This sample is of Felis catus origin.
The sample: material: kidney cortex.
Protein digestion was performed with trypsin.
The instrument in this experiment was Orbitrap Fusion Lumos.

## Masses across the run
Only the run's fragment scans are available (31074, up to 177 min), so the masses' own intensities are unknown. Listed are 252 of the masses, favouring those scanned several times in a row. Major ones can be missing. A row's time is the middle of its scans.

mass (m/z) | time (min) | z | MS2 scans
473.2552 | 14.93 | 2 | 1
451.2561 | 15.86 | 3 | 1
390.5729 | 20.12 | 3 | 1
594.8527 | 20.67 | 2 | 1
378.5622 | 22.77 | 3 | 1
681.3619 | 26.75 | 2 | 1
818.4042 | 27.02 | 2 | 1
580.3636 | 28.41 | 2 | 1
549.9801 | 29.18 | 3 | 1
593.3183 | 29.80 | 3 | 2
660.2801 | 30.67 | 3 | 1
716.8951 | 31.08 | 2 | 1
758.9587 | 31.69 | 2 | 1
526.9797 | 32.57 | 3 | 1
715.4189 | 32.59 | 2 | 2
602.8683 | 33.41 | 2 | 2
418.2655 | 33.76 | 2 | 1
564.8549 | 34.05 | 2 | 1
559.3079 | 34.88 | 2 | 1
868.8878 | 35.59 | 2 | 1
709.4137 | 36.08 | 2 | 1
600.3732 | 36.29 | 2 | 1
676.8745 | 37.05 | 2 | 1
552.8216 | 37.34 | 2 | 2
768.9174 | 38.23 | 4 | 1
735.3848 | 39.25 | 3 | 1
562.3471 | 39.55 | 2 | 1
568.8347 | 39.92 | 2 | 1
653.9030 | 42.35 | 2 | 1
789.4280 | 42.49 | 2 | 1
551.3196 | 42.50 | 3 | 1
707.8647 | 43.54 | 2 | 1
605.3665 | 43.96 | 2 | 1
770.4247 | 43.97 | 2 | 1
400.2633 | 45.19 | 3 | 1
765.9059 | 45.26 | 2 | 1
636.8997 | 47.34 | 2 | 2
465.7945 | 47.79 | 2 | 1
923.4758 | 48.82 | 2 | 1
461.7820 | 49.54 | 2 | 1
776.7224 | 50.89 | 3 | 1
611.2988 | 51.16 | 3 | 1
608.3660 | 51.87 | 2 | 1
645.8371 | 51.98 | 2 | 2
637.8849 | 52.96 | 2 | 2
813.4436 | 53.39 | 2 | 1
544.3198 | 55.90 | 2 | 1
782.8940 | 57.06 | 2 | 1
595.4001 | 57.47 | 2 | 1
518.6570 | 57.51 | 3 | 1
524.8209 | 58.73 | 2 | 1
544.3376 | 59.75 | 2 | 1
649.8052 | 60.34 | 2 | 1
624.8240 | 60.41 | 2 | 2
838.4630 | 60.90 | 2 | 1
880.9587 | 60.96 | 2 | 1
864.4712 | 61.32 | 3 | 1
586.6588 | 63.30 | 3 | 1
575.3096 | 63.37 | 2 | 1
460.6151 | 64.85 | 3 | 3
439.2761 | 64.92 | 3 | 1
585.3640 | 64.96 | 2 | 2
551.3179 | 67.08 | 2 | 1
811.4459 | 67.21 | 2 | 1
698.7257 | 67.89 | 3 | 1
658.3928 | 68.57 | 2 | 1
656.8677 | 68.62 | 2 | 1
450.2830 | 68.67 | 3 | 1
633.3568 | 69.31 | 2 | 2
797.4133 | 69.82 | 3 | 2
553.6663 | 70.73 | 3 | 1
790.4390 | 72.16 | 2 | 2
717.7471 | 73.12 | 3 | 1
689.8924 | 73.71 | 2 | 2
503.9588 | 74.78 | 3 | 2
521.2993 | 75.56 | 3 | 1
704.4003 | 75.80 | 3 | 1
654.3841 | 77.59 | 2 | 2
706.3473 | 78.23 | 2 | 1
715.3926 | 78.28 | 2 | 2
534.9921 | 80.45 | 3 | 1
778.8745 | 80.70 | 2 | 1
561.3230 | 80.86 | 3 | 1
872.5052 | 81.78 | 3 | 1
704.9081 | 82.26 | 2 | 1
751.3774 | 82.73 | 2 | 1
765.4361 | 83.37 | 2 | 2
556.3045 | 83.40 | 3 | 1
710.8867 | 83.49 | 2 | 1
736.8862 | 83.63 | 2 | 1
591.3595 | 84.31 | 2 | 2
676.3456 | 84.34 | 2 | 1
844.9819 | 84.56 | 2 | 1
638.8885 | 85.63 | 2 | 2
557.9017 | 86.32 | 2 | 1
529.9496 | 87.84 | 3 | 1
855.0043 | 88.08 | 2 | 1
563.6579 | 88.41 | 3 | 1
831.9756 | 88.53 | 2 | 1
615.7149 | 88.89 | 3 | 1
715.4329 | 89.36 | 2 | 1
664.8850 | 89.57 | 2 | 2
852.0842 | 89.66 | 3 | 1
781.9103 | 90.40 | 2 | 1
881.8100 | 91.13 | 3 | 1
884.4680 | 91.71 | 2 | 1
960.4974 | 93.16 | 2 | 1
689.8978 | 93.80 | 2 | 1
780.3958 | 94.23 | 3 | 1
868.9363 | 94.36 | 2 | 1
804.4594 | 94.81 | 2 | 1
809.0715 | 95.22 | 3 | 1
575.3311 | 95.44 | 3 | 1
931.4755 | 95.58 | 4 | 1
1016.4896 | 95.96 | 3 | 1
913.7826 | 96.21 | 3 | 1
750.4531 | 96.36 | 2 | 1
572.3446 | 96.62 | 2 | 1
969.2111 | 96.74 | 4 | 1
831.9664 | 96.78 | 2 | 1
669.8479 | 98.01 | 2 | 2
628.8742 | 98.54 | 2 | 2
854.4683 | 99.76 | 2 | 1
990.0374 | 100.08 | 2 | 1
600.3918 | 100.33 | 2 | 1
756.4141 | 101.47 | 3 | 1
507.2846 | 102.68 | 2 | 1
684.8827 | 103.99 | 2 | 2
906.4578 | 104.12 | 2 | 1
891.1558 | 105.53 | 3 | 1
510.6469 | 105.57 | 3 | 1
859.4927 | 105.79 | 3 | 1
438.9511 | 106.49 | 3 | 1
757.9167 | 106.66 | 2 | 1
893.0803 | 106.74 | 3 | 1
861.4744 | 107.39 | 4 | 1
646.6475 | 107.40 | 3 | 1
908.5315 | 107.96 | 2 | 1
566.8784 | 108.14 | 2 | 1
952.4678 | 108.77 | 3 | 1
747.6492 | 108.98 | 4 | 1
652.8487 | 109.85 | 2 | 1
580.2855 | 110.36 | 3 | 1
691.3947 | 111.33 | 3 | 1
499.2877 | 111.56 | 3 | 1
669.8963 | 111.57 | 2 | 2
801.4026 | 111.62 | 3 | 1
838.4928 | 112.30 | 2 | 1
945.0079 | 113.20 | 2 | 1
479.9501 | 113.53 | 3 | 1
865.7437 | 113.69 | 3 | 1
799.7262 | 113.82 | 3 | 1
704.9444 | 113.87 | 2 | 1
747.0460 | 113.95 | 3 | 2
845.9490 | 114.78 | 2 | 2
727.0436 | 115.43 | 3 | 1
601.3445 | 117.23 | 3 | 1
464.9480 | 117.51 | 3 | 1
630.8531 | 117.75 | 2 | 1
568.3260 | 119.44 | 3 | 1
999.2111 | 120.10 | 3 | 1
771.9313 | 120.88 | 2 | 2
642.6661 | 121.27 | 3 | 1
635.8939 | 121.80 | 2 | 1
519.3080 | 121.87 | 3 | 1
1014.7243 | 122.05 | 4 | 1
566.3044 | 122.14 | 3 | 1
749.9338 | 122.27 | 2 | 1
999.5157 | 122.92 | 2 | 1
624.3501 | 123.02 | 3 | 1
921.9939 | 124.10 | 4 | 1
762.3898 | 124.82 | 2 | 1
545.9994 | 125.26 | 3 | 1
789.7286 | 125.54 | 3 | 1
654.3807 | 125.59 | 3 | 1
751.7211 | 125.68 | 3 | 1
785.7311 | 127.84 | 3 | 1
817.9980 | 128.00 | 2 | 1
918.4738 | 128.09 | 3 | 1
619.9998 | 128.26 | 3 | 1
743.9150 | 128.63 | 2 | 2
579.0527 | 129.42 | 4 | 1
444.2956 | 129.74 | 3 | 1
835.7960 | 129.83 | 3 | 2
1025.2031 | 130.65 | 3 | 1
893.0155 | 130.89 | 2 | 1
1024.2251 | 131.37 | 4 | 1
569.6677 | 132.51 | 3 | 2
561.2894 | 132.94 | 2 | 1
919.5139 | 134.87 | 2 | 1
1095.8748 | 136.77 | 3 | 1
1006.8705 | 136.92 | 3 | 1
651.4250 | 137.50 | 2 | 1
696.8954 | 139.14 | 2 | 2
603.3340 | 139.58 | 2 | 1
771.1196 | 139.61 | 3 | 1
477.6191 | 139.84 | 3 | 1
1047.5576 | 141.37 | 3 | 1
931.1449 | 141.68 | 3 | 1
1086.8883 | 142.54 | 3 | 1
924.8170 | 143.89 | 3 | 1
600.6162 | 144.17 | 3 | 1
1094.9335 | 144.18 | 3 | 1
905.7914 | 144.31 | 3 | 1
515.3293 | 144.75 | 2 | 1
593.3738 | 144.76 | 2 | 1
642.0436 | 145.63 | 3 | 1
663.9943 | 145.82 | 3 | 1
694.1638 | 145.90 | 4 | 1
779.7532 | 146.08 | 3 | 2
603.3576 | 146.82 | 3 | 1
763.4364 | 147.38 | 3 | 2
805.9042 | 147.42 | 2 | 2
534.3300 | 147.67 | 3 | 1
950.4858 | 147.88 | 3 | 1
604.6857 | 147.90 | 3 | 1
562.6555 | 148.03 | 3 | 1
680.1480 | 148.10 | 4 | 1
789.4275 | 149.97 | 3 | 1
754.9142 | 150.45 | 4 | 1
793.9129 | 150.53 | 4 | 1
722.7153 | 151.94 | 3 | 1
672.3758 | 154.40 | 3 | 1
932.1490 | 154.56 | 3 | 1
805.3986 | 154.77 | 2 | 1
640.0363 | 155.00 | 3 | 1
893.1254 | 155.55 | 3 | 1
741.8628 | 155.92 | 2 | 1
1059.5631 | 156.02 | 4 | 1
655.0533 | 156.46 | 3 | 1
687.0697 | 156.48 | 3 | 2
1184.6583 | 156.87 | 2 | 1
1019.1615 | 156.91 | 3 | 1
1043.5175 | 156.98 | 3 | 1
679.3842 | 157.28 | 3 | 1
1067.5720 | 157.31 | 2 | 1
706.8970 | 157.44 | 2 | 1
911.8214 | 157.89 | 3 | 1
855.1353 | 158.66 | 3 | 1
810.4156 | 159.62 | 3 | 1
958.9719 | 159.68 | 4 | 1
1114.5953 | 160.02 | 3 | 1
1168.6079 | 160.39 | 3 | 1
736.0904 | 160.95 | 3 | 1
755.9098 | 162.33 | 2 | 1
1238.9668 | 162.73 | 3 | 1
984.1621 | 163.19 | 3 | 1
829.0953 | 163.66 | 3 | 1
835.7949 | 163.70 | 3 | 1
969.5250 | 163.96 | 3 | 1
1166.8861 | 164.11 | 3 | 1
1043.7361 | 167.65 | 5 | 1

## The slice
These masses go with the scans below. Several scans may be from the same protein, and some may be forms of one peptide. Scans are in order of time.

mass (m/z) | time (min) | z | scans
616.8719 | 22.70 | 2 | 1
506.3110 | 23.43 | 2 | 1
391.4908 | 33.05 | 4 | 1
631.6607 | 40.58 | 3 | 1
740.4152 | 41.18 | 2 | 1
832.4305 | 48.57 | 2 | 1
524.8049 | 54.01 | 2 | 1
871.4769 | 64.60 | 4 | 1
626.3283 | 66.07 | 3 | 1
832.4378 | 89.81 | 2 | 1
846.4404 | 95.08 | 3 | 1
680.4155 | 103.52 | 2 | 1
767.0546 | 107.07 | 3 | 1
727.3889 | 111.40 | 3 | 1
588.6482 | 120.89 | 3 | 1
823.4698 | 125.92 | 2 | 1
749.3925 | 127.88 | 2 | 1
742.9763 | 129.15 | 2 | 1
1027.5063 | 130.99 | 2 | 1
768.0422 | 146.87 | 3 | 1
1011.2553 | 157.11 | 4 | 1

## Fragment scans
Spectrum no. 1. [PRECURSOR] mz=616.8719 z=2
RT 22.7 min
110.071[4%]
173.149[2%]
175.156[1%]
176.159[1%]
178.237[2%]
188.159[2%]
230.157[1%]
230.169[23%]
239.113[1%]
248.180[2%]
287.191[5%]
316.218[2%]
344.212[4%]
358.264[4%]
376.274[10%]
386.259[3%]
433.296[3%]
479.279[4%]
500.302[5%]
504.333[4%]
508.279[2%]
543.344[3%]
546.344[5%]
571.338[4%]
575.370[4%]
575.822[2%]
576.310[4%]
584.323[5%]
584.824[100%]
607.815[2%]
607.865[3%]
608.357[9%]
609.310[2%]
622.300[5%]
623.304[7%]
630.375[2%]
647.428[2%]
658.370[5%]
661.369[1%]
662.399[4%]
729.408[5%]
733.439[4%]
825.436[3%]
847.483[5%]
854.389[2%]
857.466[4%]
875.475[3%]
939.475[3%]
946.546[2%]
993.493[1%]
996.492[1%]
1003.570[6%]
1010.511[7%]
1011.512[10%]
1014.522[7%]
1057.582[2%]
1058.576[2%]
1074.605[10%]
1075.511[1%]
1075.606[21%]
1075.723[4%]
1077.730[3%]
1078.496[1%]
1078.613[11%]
Sequence: [+229.1629]-GVNASAQK[+229.1629]
Estimated probability: 99%
Not ruled out: n/a
From: Spectrin beta chain (SPTBN1, A0ABI7VRP5)
Assigned peaks: cleaved tag = 230.17, y1 = 376.27, p-17(2+) = 608.36, b5 = 658.37, y6 = 847.48, b6 = 729.41, b3 = 500.30, b1 = 287.19, y4 = 662.40, a2 = 358.26, y5 = 733.44, b7 = 857.47, y2 = 504.33, b4 = 571.34, y3 = 575.37, b2 = 386.26, a4 = 543.34, p-18(2+) = 607.87, a5 = 630.38, y7 = 946.55

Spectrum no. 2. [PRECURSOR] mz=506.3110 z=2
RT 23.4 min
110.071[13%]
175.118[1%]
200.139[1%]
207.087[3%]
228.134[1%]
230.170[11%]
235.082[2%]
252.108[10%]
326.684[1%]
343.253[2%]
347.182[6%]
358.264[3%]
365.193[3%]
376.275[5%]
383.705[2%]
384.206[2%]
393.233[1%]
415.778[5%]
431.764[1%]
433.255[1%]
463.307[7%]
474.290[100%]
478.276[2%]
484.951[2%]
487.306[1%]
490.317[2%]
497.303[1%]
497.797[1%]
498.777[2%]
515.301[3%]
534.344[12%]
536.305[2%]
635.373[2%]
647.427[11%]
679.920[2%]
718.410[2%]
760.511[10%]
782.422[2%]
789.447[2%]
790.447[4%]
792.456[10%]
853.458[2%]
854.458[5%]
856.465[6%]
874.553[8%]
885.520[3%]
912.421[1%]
Sequence: HNLLASK[+229.1629]
Estimated probability: 99%
Not ruled out: n/a
From: Spectrin beta chain (SPTBN1, A0ABI7VRP5)
Assigned peaks: immonium H = 110.07, y3 = 534.34, y4 = 647.43, cleaved tag = 230.17, b2 = 252.11, y5 = 760.51, y6 = 874.55, y2 = 463.31, b3-18 = 347.18, y1 = 376.28, b3 = 365.19, y1-18 = 358.26, b2-17 = 235.08, b4 = 478.28, p-17(2+) = 497.80, p-18(2+) = 497.30

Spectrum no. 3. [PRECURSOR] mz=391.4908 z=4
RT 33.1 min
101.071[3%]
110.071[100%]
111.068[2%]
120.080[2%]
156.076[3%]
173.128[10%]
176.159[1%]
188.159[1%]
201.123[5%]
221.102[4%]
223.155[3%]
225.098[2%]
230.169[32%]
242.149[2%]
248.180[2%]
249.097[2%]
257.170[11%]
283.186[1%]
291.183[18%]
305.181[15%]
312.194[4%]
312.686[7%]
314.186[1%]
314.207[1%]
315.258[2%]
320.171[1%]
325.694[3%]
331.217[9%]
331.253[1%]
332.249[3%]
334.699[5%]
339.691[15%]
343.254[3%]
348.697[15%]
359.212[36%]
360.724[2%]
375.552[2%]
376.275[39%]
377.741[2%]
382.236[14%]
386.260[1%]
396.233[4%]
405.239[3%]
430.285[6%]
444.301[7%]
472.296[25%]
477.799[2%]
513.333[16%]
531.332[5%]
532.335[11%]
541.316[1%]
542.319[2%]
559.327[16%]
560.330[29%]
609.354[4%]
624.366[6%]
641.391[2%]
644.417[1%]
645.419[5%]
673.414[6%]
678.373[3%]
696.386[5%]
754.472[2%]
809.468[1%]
Sequence: [+229.1629]-EHLISLQHK[+229.1629]
Estimated probability: 50%
Not ruled out: [+229.1629]-EHLISLHQK[+229.1629] (prob. 15%)
Assigned peaks under the best match: immonium H = 110.07, y1 = 376.28, b1 = 359.21, cleaved tag = 230.17, y2 = 513.33, b3(2+) = 305.18, y2(2+) = 257.17, internal IS-28 = 173.13, a1 = 331.22, y3-17(2+) = 312.69, y3-17 = 624.37, internal IS = 201.12, b5-18(2+) = 396.23, b3 = 609.35, immonium Q = 101.07, b5(2+) = 405.24, y3 = 641.39, y4 = 754.47, y4(2+) = 377.74, y6(2+) = 477.80, internal LQ = 242.15, b5 = 809.47, internal LIS = 314.21

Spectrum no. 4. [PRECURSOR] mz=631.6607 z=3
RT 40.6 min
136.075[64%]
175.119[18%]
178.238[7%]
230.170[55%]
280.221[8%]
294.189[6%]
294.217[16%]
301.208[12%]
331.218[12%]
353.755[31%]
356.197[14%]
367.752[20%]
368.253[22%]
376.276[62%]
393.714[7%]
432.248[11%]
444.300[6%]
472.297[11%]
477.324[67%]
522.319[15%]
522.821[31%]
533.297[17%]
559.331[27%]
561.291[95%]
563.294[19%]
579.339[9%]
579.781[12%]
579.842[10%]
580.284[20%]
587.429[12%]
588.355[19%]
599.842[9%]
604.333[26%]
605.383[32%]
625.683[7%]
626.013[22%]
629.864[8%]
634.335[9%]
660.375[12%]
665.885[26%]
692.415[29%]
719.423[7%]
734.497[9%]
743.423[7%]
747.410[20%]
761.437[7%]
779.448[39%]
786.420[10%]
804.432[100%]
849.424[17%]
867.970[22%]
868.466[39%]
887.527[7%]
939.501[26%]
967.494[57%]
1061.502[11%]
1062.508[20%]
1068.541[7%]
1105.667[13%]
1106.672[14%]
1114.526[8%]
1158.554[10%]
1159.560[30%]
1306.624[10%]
Sequence: [+229.1629]-TLDTSGYM[+15.9949]SSQTK[+229.1629]
Estimated probability: 99%
Not ruled out: n/a
From: Carnitine palmitoyltransferase 1A (A0ABI8ASE5)
Assigned peaks: b6 = 804.43, y2 = 477.32, immonium Y = 136.08, y1 = 376.28, b7 = 967.49, cleaved tag = 230.17, y5 = 779.45, y3 = 605.38, y4 = 692.42, b3 = 559.33, a7 = 939.50, b5 = 747.41, y3-17 = 588.36, b1 = 331.22, b4 = 660.38, b6-18 = 786.42, b8 = 1114.53, y5-18 = 761.44, b2 = 444.30, y3-18(2+) = 294.19
Another precursor seems to contribute: [+229.1629]-K[+229.1629]FPPDNTAPYGAR (3+), giving y1 = 175.12, y5 = 563.29, y6 = 634.34, b2 = 734.50, y8 = 849.42, y10 = 1061.50, y11 = 1158.55

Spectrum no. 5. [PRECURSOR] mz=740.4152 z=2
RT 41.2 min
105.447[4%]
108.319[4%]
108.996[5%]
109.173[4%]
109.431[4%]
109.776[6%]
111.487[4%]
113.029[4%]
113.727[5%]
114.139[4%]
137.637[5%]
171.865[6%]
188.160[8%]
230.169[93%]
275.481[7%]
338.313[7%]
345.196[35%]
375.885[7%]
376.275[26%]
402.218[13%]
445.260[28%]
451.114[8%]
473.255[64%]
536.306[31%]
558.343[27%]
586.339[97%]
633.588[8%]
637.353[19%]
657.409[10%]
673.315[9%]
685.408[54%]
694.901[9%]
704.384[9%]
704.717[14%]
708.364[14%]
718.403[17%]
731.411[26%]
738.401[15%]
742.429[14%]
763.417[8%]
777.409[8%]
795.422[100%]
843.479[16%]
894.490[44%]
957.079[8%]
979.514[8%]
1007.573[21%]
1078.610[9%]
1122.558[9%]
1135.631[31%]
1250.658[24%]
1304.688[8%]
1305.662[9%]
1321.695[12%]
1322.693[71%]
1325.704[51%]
Sequence: [+229.1629]-DGALVGTTC[+57.0215]K[+229.1629]
Estimated probability: 99%
Not ruled out: n/a
From: Coronin (LOC101093982, A0ABI7WHQ9)
Assigned peaks: y5 = 795.42, b4 = 586.34, cleaved tag = 230.17, b3 = 473.26, b5 = 685.41, y6 = 894.49, b1 = 345.20, y9 = 1135.63, y2 = 536.31, a3 = 445.26, a4 = 558.34, y1 = 376.28, p-18(2+) = 731.41, y7 = 1007.57, y3 = 637.35, b7 = 843.48, y4 = 738.40, b6 = 742.43, b2 = 402.22, a5 = 657.41, y8 = 1078.61, y5-18 = 777.41

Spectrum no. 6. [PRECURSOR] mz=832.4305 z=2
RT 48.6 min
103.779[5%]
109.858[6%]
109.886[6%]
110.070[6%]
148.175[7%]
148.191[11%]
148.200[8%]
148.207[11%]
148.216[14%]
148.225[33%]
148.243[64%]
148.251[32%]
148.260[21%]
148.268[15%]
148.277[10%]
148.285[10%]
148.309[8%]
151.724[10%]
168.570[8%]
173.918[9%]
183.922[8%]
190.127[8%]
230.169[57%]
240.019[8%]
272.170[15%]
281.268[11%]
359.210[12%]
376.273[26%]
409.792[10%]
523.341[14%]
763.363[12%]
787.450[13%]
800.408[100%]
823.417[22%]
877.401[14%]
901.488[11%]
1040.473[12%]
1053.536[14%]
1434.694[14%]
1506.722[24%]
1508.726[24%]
Sequence: [+229.1629]-EESSTNYTFK[+229.1629]
Estimated probability: 99%
Not ruled out: n/a
From: RAN binding protein 2 (RANBP2, A0ABI7W1R7)
Assigned peaks: cleaved tag = 230.17, y1 = 376.27, p-18(2+) = 823.42, b6 = 877.40, y2 = 523.34, y4 = 787.45, b5 = 763.36, b7 = 1040.47, b1 = 359.21, y5 = 901.49

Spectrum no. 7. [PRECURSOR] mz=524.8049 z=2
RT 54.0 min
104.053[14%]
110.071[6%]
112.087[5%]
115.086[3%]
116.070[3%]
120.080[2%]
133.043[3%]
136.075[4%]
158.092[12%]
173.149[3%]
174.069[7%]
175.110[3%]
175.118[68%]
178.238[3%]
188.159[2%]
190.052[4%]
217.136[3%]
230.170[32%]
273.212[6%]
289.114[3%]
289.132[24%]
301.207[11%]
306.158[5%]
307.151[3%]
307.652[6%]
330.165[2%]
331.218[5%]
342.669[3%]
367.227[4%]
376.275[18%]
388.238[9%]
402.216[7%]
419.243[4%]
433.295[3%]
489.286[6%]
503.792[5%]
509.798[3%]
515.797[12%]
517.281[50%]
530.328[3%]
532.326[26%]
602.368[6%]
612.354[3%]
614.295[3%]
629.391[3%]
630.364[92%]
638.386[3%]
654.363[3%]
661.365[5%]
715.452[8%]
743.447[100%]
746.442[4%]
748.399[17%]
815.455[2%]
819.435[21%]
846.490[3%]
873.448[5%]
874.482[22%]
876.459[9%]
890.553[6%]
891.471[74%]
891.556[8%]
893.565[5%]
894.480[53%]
Sequence: [+229.1629]-ASELLMR
Estimated probability: 99%
Not ruled out: n/a
From: Spectrin beta chain (SPTBN1, A0ABI7VRP5)
Assigned peaks: b5 = 743.45, b4 = 630.36, y1 = 175.12, b3 = 517.28, cleaved tag = 230.17, y4 = 532.33, y2-17 = 289.13, b6 = 874.48, y6 = 748.40, immonium M = 104.05, y1-17 = 158.09, p-18(2+) = 515.80, b1 = 301.21, b2 = 388.24, a5 = 715.45, y3-17 = 402.22, a4 = 602.37, a1 = 273.21, a3 = 489.29, y2 = 306.16, immonium R-17 = 112.09, y5 = 661.37, y3 = 419.24, a6 = 846.49, b4-18 = 612.35, internal SEL = 330.17

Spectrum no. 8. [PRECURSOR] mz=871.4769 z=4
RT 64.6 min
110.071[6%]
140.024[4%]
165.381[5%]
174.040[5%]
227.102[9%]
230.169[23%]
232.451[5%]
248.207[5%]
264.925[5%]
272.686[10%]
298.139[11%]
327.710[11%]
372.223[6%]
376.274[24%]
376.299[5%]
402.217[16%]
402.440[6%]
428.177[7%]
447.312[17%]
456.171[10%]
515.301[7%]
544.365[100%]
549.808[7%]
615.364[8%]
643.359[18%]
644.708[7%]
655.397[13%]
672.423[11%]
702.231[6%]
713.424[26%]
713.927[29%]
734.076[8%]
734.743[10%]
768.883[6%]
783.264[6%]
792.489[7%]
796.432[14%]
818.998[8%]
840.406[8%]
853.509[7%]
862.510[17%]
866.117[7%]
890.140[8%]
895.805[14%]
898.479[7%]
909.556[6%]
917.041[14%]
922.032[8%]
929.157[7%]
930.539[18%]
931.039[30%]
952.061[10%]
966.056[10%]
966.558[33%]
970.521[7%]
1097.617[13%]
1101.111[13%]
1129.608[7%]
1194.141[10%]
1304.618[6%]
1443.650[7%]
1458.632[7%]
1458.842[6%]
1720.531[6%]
Sequence: [+229.1629]-GDIQPSAAVK[+229.1629]PLSHAPGN[+0.9840]GEPEAQQPAK[+229.1629]
Estimated probability: 85%
Not ruled out: n/a
From: Annexin (ANXA13, A0ABI7YC11)
Assigned peaks: y3 = 544.37, b14(2+) M+1 = 931.04, b10(2+) M+1 = 713.93, b10(2+) = 713.42, y1 = 376.27, cleaved tag = 230.17, b4 = 643.36, b14(2+) = 930.54, y2 = 447.31, b2 = 402.22, y8 = 1097.62, y4-17 = 655.40, y4 = 672.42, internal PEA = 298.14, y3(2+) = 272.69, b15(2+) = 966.06, internal PGN[+0.9840]GE = 456.17, internal EP = 227.10, a4 = 615.36, b14-17(2+) = 922.03, b18(3+) = 734.08, b3 = 515.30, b7 = 898.48, immonium H = 110.07

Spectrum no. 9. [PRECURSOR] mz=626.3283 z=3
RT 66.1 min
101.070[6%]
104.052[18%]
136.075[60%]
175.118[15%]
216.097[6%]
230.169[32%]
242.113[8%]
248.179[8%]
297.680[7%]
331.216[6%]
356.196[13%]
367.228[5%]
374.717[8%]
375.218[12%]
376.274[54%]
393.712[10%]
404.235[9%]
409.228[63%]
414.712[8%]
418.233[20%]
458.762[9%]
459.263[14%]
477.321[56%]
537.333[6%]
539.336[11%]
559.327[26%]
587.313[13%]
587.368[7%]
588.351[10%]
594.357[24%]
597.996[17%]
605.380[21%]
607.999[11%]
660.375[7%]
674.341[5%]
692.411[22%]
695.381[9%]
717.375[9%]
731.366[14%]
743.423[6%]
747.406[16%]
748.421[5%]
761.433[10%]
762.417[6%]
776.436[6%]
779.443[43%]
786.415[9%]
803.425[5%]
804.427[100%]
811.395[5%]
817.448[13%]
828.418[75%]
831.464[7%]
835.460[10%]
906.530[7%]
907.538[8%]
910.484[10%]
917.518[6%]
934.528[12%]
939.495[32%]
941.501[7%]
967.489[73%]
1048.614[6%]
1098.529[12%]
Against scan 4, this peptide measures about 16.00 Da lighter. The peaks in common include that scan's b5, b6, b7, y1, y2, y3, y4 and y5. Shifted by that mass: scan 4's b8 to 1098.53.
Sequence: [+229.1629]-TLDTSGYMSSQTK[+229.1629]
Estimated probability: 99%
Not ruled out: n/a
From: Carnitine palmitoyltransferase 1A (A0ABI8ASE5)
Assigned peaks: b6 = 804.43, b7 = 967.49, immonium Y = 136.08, y2 = 477.32, y1 = 376.27, y5 = 779.44, a7 = 939.50, cleaved tag = 230.17, b3 = 559.33, y4 = 692.41, y3 = 605.38, immonium M = 104.05, b5 = 747.41, b8 = 1098.53, y5-18 = 761.43, y6 = 910.48, y3-17 = 588.35, b6-18 = 786.42, b4 = 660.38, y3-18 = 587.37, y5-17 = 762.42, a6 = 776.44, immonium Q = 101.07, b1 = 331.22, internal SQ = 216.10

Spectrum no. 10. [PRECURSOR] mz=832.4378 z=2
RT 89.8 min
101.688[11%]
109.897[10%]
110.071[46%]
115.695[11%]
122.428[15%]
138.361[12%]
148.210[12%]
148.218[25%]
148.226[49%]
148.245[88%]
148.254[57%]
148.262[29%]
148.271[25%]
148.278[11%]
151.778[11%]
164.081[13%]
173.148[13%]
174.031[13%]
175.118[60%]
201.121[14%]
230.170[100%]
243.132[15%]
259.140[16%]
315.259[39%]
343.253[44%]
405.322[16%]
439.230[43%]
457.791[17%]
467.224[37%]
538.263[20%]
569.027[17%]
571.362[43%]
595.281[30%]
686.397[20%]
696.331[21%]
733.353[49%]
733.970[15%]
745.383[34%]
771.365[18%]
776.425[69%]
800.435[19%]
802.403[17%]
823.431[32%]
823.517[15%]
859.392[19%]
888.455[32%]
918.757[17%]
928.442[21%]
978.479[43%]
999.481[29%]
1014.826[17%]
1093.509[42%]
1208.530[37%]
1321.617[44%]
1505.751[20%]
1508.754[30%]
Sequence: [+229.1629]-ILDDSDSNLSVTR
Estimated probability: 99%
Not ruled out: n/a
From: RAN binding protein 2 (RANBP2, A0ABI7W1R7)
Assigned peaks: cleaved tag = 230.17, y7 = 776.43, y1 = 175.12, b1 = 343.25, y12 = 1321.62, y9 = 978.48, b3 = 571.36, y10 = 1093.51, a1 = 315.26, y11 = 1208.53, b6 = 888.46, p-18(2+) = 823.43, b4 = 686.40, y2-17 = 259.14

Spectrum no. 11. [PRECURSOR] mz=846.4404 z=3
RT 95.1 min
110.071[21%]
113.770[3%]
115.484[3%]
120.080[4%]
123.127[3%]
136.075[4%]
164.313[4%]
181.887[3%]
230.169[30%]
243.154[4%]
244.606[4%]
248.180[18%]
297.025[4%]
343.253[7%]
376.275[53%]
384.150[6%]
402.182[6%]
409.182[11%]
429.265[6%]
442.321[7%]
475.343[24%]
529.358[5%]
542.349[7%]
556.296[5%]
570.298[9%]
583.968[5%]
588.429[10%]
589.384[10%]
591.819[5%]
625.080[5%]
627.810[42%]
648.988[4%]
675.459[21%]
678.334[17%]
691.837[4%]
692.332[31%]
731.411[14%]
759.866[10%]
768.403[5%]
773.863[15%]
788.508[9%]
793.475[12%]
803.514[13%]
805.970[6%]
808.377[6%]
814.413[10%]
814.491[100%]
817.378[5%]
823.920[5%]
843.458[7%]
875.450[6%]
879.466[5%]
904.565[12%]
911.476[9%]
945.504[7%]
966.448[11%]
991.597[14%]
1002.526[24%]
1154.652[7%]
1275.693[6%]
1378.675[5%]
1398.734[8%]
Sequence: [+229.1629]-IVSSN[+0.9840]DVGHDEYSTQSLVK[+229.1629]
Estimated probability: 98%
Not ruled out: n/a
From: Spectrin beta chain (SPTBN1, A0ABI7VRP5)
Assigned peaks: y1 = 376.28, b10(2+) = 627.81, b11(2+) = 692.33, cleaved tag = 230.17, y2 = 475.34, b8 = 1002.53, immonium H = 110.07, y4 = 675.46, b12(2+) = 773.86, y7 = 991.60, b5 = 731.41, y5 = 803.51, y6 = 904.57, b16-18(2+) = 966.45, internal DVGH = 409.18, y3 = 588.43, b9(2+) = 570.30, y10 = 1398.73, b2 = 442.32, b7 = 945.50, y8 = 1154.65, b1 = 343.25, b13-18(2+) = 808.38, b13(2+) = 817.38, b3 = 529.36, y11(2+) = 768.40, immonium Y = 136.08

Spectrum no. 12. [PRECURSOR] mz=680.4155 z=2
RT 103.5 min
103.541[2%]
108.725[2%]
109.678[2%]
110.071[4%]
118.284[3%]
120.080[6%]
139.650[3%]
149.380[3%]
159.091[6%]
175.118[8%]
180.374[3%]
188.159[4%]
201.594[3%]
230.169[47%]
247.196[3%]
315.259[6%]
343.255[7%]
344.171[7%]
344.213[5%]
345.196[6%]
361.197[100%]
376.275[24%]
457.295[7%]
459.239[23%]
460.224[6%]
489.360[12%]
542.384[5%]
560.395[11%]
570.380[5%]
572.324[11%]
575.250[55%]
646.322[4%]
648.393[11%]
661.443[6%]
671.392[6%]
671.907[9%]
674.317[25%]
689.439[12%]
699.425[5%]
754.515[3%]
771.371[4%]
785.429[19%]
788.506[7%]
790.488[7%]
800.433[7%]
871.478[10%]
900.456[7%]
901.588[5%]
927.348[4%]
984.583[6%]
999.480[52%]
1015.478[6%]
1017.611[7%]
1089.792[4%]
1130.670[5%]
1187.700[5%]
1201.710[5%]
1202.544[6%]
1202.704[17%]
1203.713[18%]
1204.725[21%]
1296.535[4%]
Sequence: [+229.1629]-NDLVEALK[+229.1629]
Estimated probability: 99%
Not ruled out: n/a
From: F-actin-capping protein subunit beta (CAPZB, A0ABI7ZEQ1)
Assigned peaks: cleaved tag = 230.17, y1 = 376.28, b2 = 459.24, y4 = 689.44, y2 = 489.36, b3 = 572.32, y3 = 560.40, b6 = 871.48, p-17(2+) = 671.91, y5 = 788.51, b5 = 800.43, b4 = 671.39, b1 = 344.21, y3-18 = 542.38, y6 = 901.59

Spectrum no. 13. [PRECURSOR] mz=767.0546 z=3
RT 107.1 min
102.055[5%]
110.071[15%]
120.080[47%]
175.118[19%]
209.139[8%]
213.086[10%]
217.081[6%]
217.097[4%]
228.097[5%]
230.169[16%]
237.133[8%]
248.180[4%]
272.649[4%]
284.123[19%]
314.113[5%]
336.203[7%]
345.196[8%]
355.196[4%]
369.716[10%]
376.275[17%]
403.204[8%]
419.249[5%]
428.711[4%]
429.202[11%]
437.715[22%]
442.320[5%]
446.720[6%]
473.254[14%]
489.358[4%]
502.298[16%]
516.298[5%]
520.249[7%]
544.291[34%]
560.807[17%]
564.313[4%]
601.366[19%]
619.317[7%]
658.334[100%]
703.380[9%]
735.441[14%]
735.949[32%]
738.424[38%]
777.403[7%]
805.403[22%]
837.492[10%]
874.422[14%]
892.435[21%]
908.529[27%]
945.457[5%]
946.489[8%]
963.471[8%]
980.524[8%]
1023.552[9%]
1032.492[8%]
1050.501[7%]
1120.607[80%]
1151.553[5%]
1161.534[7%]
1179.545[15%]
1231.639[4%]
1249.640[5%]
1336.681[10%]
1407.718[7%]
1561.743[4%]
Sequence: [+229.1629]-DAGANFSASEPDAVHVVLDR
Estimated probability: 99%
Not ruled out: n/a
From: Glutamine amidotransferase-like class 1 domain-containing protein 1 (GATD1, A0ABI7W649)
Assigned peaks: b5 = 658.33, y10 = 1120.61, immonium F = 120.08, y6 = 738.42, b4 = 544.29, y8 = 908.53, b6 = 805.40, b7 = 892.44, y5 = 601.37, y1 = 175.12, internal PDA = 284.12, y10(2+) = 560.81, y4 = 502.30, cleaved tag = 230.17, immonium H = 110.07, b10 = 1179.55, b7-18 = 874.42, b3 = 473.25, y7 = 837.49, internal PD = 213.09, y12 = 1336.68, y6(2+) = 369.72, y9 = 1023.55, internal VH-28 = 209.14, b9-18 = 1032.49, b1 = 345.20, internal VH = 237.13, b8 = 963.47, a6 = 777.40, b9 = 1050.50, b10-18 = 1161.53, internal PDAVHV = 619.32, internal VHV = 336.20, internal PDAVH = 520.25, y13 = 1407.72, internal SE = 217.08, a4 = 516.30, b8-18 = 945.46, y11 = 1249.64, immonium E = 102.06, a10 = 1151.55, y7(2+) = 419.25, b14 = 1561.74, y11-18 = 1231.64

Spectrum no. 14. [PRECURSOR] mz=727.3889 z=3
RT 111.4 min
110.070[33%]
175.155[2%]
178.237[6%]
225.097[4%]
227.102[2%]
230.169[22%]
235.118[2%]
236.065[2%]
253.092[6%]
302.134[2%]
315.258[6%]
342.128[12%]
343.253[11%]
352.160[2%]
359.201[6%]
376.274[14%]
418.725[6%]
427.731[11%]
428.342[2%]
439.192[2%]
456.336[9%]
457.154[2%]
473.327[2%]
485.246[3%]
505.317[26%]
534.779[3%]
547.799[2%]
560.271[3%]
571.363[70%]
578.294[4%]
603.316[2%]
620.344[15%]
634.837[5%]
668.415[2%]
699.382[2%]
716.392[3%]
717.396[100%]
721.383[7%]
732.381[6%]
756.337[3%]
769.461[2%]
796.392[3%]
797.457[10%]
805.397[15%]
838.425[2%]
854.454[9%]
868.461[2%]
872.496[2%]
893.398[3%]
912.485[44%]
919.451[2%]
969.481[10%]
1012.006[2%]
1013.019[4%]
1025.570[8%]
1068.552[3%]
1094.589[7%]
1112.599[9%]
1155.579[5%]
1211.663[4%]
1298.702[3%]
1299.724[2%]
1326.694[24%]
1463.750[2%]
Sequence: [+229.1629]-LLDPEDISVDHPDEK[+229.1629]
Estimated probability: 99%
Not ruled out: n/a
From: Spectrin beta chain (SPTBN1, A0ABI7VRP5)
Assigned peaks: y4 = 717.40, b3 = 571.36, b6 = 912.49, immonium H = 110.07, y2 = 505.32, b10 = 1326.69, cleaved tag = 230.17, y3 = 620.34, y12(2+) = 805.40, y1 = 376.27, internal DPE = 342.13, y5(2+) = 427.73, b1 = 343.25, y6 = 969.48, b5 = 797.46, y5 = 854.45, b2 = 456.34, b8 = 1112.60, b7 = 1025.57, b8-18 = 1094.59, p-18(3+) = 721.38, a1 = 315.26, y5-18(2+) = 418.73, b11(2+) = 732.38, y4(2+) = 359.20, internal DH = 253.09, y9(2+) = 634.84, y8 = 1155.58, y8(2+) = 578.29, internal DH-28 = 225.10, b9 = 1211.66, y6(2+) = 485.25, y7(2+) = 534.78, y12-18(2+) = 796.39, y7 = 1068.55, a10 = 1298.70, b13(2+) = 838.43, internal HP = 235.12, internal SVD = 302.13, internal DPED = 457.15, y14(2+) = 919.45, internal SVDH = 439.19, y3-17 = 603.32, a5 = 769.46, b4 = 668.42, internal VDH = 352.16, a2 = 428.34, internal PE = 227.10, y4-18 = 699.38, b11 = 1463.75

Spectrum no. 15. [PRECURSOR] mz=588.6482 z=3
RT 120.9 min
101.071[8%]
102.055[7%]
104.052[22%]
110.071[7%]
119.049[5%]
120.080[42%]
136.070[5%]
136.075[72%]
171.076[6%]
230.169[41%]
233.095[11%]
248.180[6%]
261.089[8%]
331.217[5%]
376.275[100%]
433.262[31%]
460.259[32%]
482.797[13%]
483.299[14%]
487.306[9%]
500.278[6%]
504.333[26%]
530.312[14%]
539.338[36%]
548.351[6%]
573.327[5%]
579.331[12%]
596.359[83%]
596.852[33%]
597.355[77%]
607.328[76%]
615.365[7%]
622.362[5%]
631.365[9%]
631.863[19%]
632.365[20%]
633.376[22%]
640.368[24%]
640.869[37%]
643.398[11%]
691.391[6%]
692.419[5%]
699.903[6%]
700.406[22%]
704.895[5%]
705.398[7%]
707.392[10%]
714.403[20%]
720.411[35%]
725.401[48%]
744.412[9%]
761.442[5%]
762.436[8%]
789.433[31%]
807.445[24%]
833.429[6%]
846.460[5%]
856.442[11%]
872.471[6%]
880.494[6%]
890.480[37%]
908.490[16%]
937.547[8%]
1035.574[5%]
Sequence: [+229.1629]-TEFISTMEGYK[+229.1629]
Estimated probability: 99%
Not ruled out: n/a
From: folate gamma-glutamyl hydrolase (GGH, A0ABI7WHL4)
Assigned peaks: y1 = 376.28, y3 = 596.36, b3 = 607.33, immonium Y = 136.08, y4 = 725.40, immonium F = 120.08, cleaved tag = 230.17, b6-18 = 890.48, y2 = 539.34, b4 = 720.41, b2 = 460.26, b5-18 = 789.43, b5 = 807.45, immonium M = 104.05, b6 = 908.49, a3 = 579.33, internal TM = 233.10, y5 = 856.44, y4-18 = 707.39, internal ME = 261.09, immonium E = 102.06, a6 = 880.49, a4 = 692.42, b1 = 331.22

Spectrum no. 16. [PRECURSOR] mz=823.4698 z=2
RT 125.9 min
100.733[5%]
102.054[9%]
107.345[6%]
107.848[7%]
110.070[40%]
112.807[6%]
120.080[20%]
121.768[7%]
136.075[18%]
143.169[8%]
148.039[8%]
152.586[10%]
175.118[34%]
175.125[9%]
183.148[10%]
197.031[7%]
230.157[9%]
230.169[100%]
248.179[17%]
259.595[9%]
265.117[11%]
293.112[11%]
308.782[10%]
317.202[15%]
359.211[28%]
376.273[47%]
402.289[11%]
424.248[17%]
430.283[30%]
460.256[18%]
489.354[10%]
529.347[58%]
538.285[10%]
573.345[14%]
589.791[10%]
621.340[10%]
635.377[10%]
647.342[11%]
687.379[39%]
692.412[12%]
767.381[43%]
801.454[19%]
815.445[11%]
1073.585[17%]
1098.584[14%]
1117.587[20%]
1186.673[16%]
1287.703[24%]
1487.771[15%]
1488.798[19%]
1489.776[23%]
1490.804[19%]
Sequence: [+229.1629]-ETLNLTSELLQR
Estimated probability: 99%
Not ruled out: n/a
From: protein-histidine N-methyltransferase (SETD3, A0ABI7XIA0)
Assigned peaks: cleaved tag = 230.17, y4 = 529.35, b4 = 687.38, y1 = 175.12, b1 = 359.21, y11 = 1287.70, b8 = 1117.59, b2 = 460.26, y9 = 1073.59, y10 = 1186.67, b3 = 573.35, immonium E = 102.05

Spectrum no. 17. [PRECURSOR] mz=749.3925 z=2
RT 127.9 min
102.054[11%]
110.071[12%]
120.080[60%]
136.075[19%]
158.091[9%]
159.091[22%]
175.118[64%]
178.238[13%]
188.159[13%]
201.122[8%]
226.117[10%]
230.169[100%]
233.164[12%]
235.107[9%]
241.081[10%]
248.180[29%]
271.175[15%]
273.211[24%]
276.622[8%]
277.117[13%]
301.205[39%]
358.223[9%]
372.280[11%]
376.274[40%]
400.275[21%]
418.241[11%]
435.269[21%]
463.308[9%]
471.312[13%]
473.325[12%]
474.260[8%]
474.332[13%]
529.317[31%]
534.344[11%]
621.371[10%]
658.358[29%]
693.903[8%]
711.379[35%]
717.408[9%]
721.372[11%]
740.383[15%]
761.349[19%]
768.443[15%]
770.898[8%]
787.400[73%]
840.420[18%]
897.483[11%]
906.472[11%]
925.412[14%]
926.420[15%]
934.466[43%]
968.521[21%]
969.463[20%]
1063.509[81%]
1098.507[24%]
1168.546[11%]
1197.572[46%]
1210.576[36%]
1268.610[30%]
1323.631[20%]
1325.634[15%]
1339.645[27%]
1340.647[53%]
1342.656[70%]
Sequence: [+229.1629]-AVEEEFEFLR
Estimated probability: 99%
Not ruled out: n/a
From: Protein PML (PML, A0ABI7YLR5)
Assigned peaks: cleaved tag = 230.17, b7 = 1063.51, b5 = 787.40, y1 = 175.12, immonium F = 120.08, y9 = 1197.57, b6 = 934.47, b1 = 301.21, b8 = 1210.58, y5 = 711.38, b3 = 529.32, b4 = 658.36, a1 = 273.21, y8 = 1098.51, b2 = 400.28, y3 = 435.27, y7 = 969.46, y6 = 840.42, y2-17 = 271.18, p-18(2+) = 740.38, internal EF = 277.12, a2 = 372.28, a6 = 906.47, immonium E = 102.05, y3-17 = 418.24, y1-17 = 158.09

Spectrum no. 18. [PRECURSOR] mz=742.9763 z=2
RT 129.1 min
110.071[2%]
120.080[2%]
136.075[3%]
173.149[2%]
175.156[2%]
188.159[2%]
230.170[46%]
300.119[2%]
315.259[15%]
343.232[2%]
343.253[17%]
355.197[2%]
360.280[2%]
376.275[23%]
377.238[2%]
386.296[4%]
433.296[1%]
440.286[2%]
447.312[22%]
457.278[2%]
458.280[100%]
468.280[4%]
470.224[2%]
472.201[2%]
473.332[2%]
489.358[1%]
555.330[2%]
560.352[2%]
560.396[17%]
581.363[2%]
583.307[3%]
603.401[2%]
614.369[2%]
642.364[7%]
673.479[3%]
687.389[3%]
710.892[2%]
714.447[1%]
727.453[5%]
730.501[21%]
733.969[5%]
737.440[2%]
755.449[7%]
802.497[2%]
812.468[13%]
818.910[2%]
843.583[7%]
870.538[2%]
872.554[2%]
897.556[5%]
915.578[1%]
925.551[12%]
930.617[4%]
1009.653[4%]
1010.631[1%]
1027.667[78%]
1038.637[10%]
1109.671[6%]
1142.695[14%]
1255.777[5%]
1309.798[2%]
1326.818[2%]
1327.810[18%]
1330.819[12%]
Sequence: [+229.1629]-IDPSLGIIAK[+229.1629]
Estimated probability: 99%
Not ruled out: n/a
From: Carnitine palmitoyltransferase 1A (A0ABI8ASE5)
Assigned peaks: b2 = 458.28, y8 = 1027.67, cleaved tag = 230.17, y1 = 376.28, y2 = 447.31, y5 = 730.50, y3 = 560.40, b1 = 343.25, a1 = 315.26, y9 = 1142.70, b6 = 812.47, b7 = 925.55, b8 = 1038.64, y6 = 843.58, b5 = 755.45, b4 = 642.36, b9 = 1109.67, a7 = 897.56, p-18(2+) = 733.97, a5 = 727.45, y7 = 930.62, y8-18 = 1009.65, internal PSLGI = 468.28, y4 = 673.48, internal PSLG = 355.20, b3 = 555.33, a4 = 614.37, internal DPS = 300.12, internal PSLGII = 581.36, b5-18 = 737.44

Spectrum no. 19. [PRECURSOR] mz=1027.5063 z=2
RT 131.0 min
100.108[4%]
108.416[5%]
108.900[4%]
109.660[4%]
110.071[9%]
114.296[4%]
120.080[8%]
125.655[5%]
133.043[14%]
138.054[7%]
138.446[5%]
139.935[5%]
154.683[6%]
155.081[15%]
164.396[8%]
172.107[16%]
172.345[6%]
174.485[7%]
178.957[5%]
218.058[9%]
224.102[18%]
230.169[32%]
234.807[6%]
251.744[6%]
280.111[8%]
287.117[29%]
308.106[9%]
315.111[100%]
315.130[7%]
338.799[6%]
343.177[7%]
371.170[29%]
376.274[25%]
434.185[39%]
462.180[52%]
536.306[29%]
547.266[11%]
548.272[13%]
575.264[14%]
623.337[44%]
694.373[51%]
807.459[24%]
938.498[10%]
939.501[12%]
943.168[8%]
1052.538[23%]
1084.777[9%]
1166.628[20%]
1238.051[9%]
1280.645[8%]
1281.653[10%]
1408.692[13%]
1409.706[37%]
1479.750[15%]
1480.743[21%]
Sequence: none found

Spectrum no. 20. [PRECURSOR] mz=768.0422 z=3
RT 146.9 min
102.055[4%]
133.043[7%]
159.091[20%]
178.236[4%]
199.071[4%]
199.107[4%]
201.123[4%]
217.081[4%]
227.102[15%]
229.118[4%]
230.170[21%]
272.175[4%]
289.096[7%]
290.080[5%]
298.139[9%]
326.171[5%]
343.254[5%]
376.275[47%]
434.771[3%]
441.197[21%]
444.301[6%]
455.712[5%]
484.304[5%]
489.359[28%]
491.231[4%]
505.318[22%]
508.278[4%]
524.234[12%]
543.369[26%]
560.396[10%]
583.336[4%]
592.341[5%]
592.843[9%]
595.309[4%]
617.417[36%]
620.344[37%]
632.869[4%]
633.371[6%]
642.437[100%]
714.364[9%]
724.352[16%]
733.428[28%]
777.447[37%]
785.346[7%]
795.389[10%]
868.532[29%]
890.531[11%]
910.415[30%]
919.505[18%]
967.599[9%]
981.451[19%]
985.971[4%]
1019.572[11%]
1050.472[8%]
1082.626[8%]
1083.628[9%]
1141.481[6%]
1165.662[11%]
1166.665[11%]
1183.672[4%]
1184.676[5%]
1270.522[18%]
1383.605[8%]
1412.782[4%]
Sequence: [+229.1629]-MFSEADAC[+57.0215]ELWIDEK[+229.1629]
Estimated probability: 99%
Not ruled out: n/a
From: Spectrin beta chain (SPTBN1, A0ABI7VRP5)
Assigned peaks: y1 = 376.28, y3 = 620.34, b6 = 910.42, y4 = 733.43, y2 = 505.32, cleaved tag = 230.17, immonium W = 159.09, b7 = 981.45, y5 = 919.51, b9 = 1270.52, b4 = 724.35, b5 = 795.39, b10 = 1383.61, immonium C(cam) = 133.04, b8 = 1141.48, b2 = 508.28, b3 = 595.31, immonium E = 102.06

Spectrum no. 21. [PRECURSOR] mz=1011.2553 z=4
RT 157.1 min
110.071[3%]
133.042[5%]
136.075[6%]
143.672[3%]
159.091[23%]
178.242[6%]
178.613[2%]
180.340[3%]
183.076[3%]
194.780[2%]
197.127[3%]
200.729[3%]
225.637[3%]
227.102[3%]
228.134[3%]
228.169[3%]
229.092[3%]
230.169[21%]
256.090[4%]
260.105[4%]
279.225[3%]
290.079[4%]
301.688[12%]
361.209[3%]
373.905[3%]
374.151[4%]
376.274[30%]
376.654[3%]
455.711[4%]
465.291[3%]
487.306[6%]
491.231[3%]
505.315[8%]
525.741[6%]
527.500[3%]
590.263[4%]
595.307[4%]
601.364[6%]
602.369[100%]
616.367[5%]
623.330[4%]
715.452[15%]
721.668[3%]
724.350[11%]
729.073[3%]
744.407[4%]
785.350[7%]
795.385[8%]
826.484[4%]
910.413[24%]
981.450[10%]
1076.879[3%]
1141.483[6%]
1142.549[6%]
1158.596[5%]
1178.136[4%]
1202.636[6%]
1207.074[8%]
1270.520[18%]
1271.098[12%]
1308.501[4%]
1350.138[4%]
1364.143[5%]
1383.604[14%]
Against scan 20, this peptide measures about 1739.89 Da heavier. The peaks in common include scan 20's b5, b6, b7, b8, b9, b10, y1 and y2.
Sequence: [+229.1629]-MFSEADAC[+57.0215]ELWIDEK[+229.1629]EQWLNNMQIPEK[+229.1629]
Estimated probability: 99%
Not ruled out: n/a
From: Spectrin beta chain (SPTBN1, A0ABI7VRP5)
Assigned peaks: y3 = 602.37, y1 = 376.27, b6 = 910.41, immonium W = 159.09, cleaved tag = 230.17, b9 = 1270.52, y4 = 715.45, b10 = 1383.60, b17(2+) = 1271.10, y3(2+) = 301.69, b4 = 724.35, b7 = 981.45, b16(2+) = 1207.07, b5 = 795.39, y2 = 505.32, b8 = 1141.48, b15(2+) = 1142.55, y8 = 1202.64, y2-18 = 487.31, immonium C(cam) = 133.04, b18(2+) = 1364.14, y5-17 = 826.48, internal MQ = 260.11, b3 = 595.31, internal EK[+229.1629]EQ = 744.41, internal C[+57.0215]E = 290.08, b1 = 361.21, internal NN = 229.09, internal LN = 228.13, internal PE = 227.10

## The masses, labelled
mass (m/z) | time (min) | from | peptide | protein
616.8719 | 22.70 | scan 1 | [+229.1629]-GVNASAQK[+229.1629] | SPTBN1
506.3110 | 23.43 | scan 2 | HNLLASK[+229.1629] | SPTBN1
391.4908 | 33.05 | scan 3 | [+229.1629]-EHLISLQHK[+229.1629] (uncertain) | -
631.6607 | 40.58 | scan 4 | [+229.1629]-TLDTSGYM[+15.9949]SSQTK[+229.1629] | Carnitine palmitoyltransferase 1A (A0ABI8ASE5)
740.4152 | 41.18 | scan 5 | [+229.1629]-DGALVGTTC[+57.0215]K[+229.1629] | Coronin (A0ABI7WHQ9)
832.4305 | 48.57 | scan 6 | [+229.1629]-EESSTNYTFK[+229.1629] | RANBP2
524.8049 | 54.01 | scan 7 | [+229.1629]-ASELLMR | SPTBN1
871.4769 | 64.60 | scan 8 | [+229.1629]-GDIQPSAAVK[+229.1629]PLSHAPGN[+0.9840]GEPEAQQPAK[+229.1629] | ANXA13
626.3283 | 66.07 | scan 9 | [+229.1629]-TLDTSGYMSSQTK[+229.1629] | Carnitine palmitoyltransferase 1A (A0ABI8ASE5)
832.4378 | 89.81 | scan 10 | [+229.1629]-ILDDSDSNLSVTR | RANBP2
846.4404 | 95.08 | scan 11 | [+229.1629]-IVSSN[+0.9840]DVGHDEYSTQSLVK[+229.1629] | SPTBN1
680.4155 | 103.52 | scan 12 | [+229.1629]-NDLVEALK[+229.1629] | CAPZB
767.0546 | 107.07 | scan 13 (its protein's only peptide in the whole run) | [+229.1629]-DAGANFSASEPDAVHVVLDR | GATD1 (rests on one peptide)
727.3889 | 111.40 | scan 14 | [+229.1629]-LLDPEDISVDHPDEK[+229.1629] | SPTBN1
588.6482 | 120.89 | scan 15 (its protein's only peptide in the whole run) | [+229.1629]-TEFISTMEGYK[+229.1629] | GGH (rests on one peptide)
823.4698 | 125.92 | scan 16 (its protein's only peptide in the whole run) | [+229.1629]-ETLNLTSELLQR | SETD3 (rests on one peptide)
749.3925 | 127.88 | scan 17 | [+229.1629]-AVEEEFEFLR | PML
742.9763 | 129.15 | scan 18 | [+229.1629]-IDPSLGIIAK[+229.1629] | Carnitine palmitoyltransferase 1A (A0ABI8ASE5)
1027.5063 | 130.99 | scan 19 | unknown | -
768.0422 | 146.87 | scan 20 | [+229.1629]-MFSEADAC[+57.0215]ELWIDEK[+229.1629] | SPTBN1
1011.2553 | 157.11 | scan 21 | [+229.1629]-MFSEADAC[+57.0215]ELWIDEK[+229.1629]EQWLNNMQIPEK[+229.1629] | SPTBN1

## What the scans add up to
- Scans 1, 2, 7, 11, 14, 20 and 21: 7 peptides of Spectrin beta chain (SPTBN1, A0ABI7VRP5). These scans cover residues 237-251, 573-580, 753-771, 841-867, 1251-1257 and 1466-1472 of its 2351 residues.
- Scans 4, 9 and 18: 2 peptides of Carnitine palmitoyltransferase 1A (A0ABI8ASE5). These scans cover residues 159-168 and 172-184 of its 855 residues.
- Scans 6 and 10: 2 peptides of RAN binding protein 2 (RANBP2, A0ABI7W1R7). These scans cover residues 721-733 and 2427-2436 of its 3069 residues.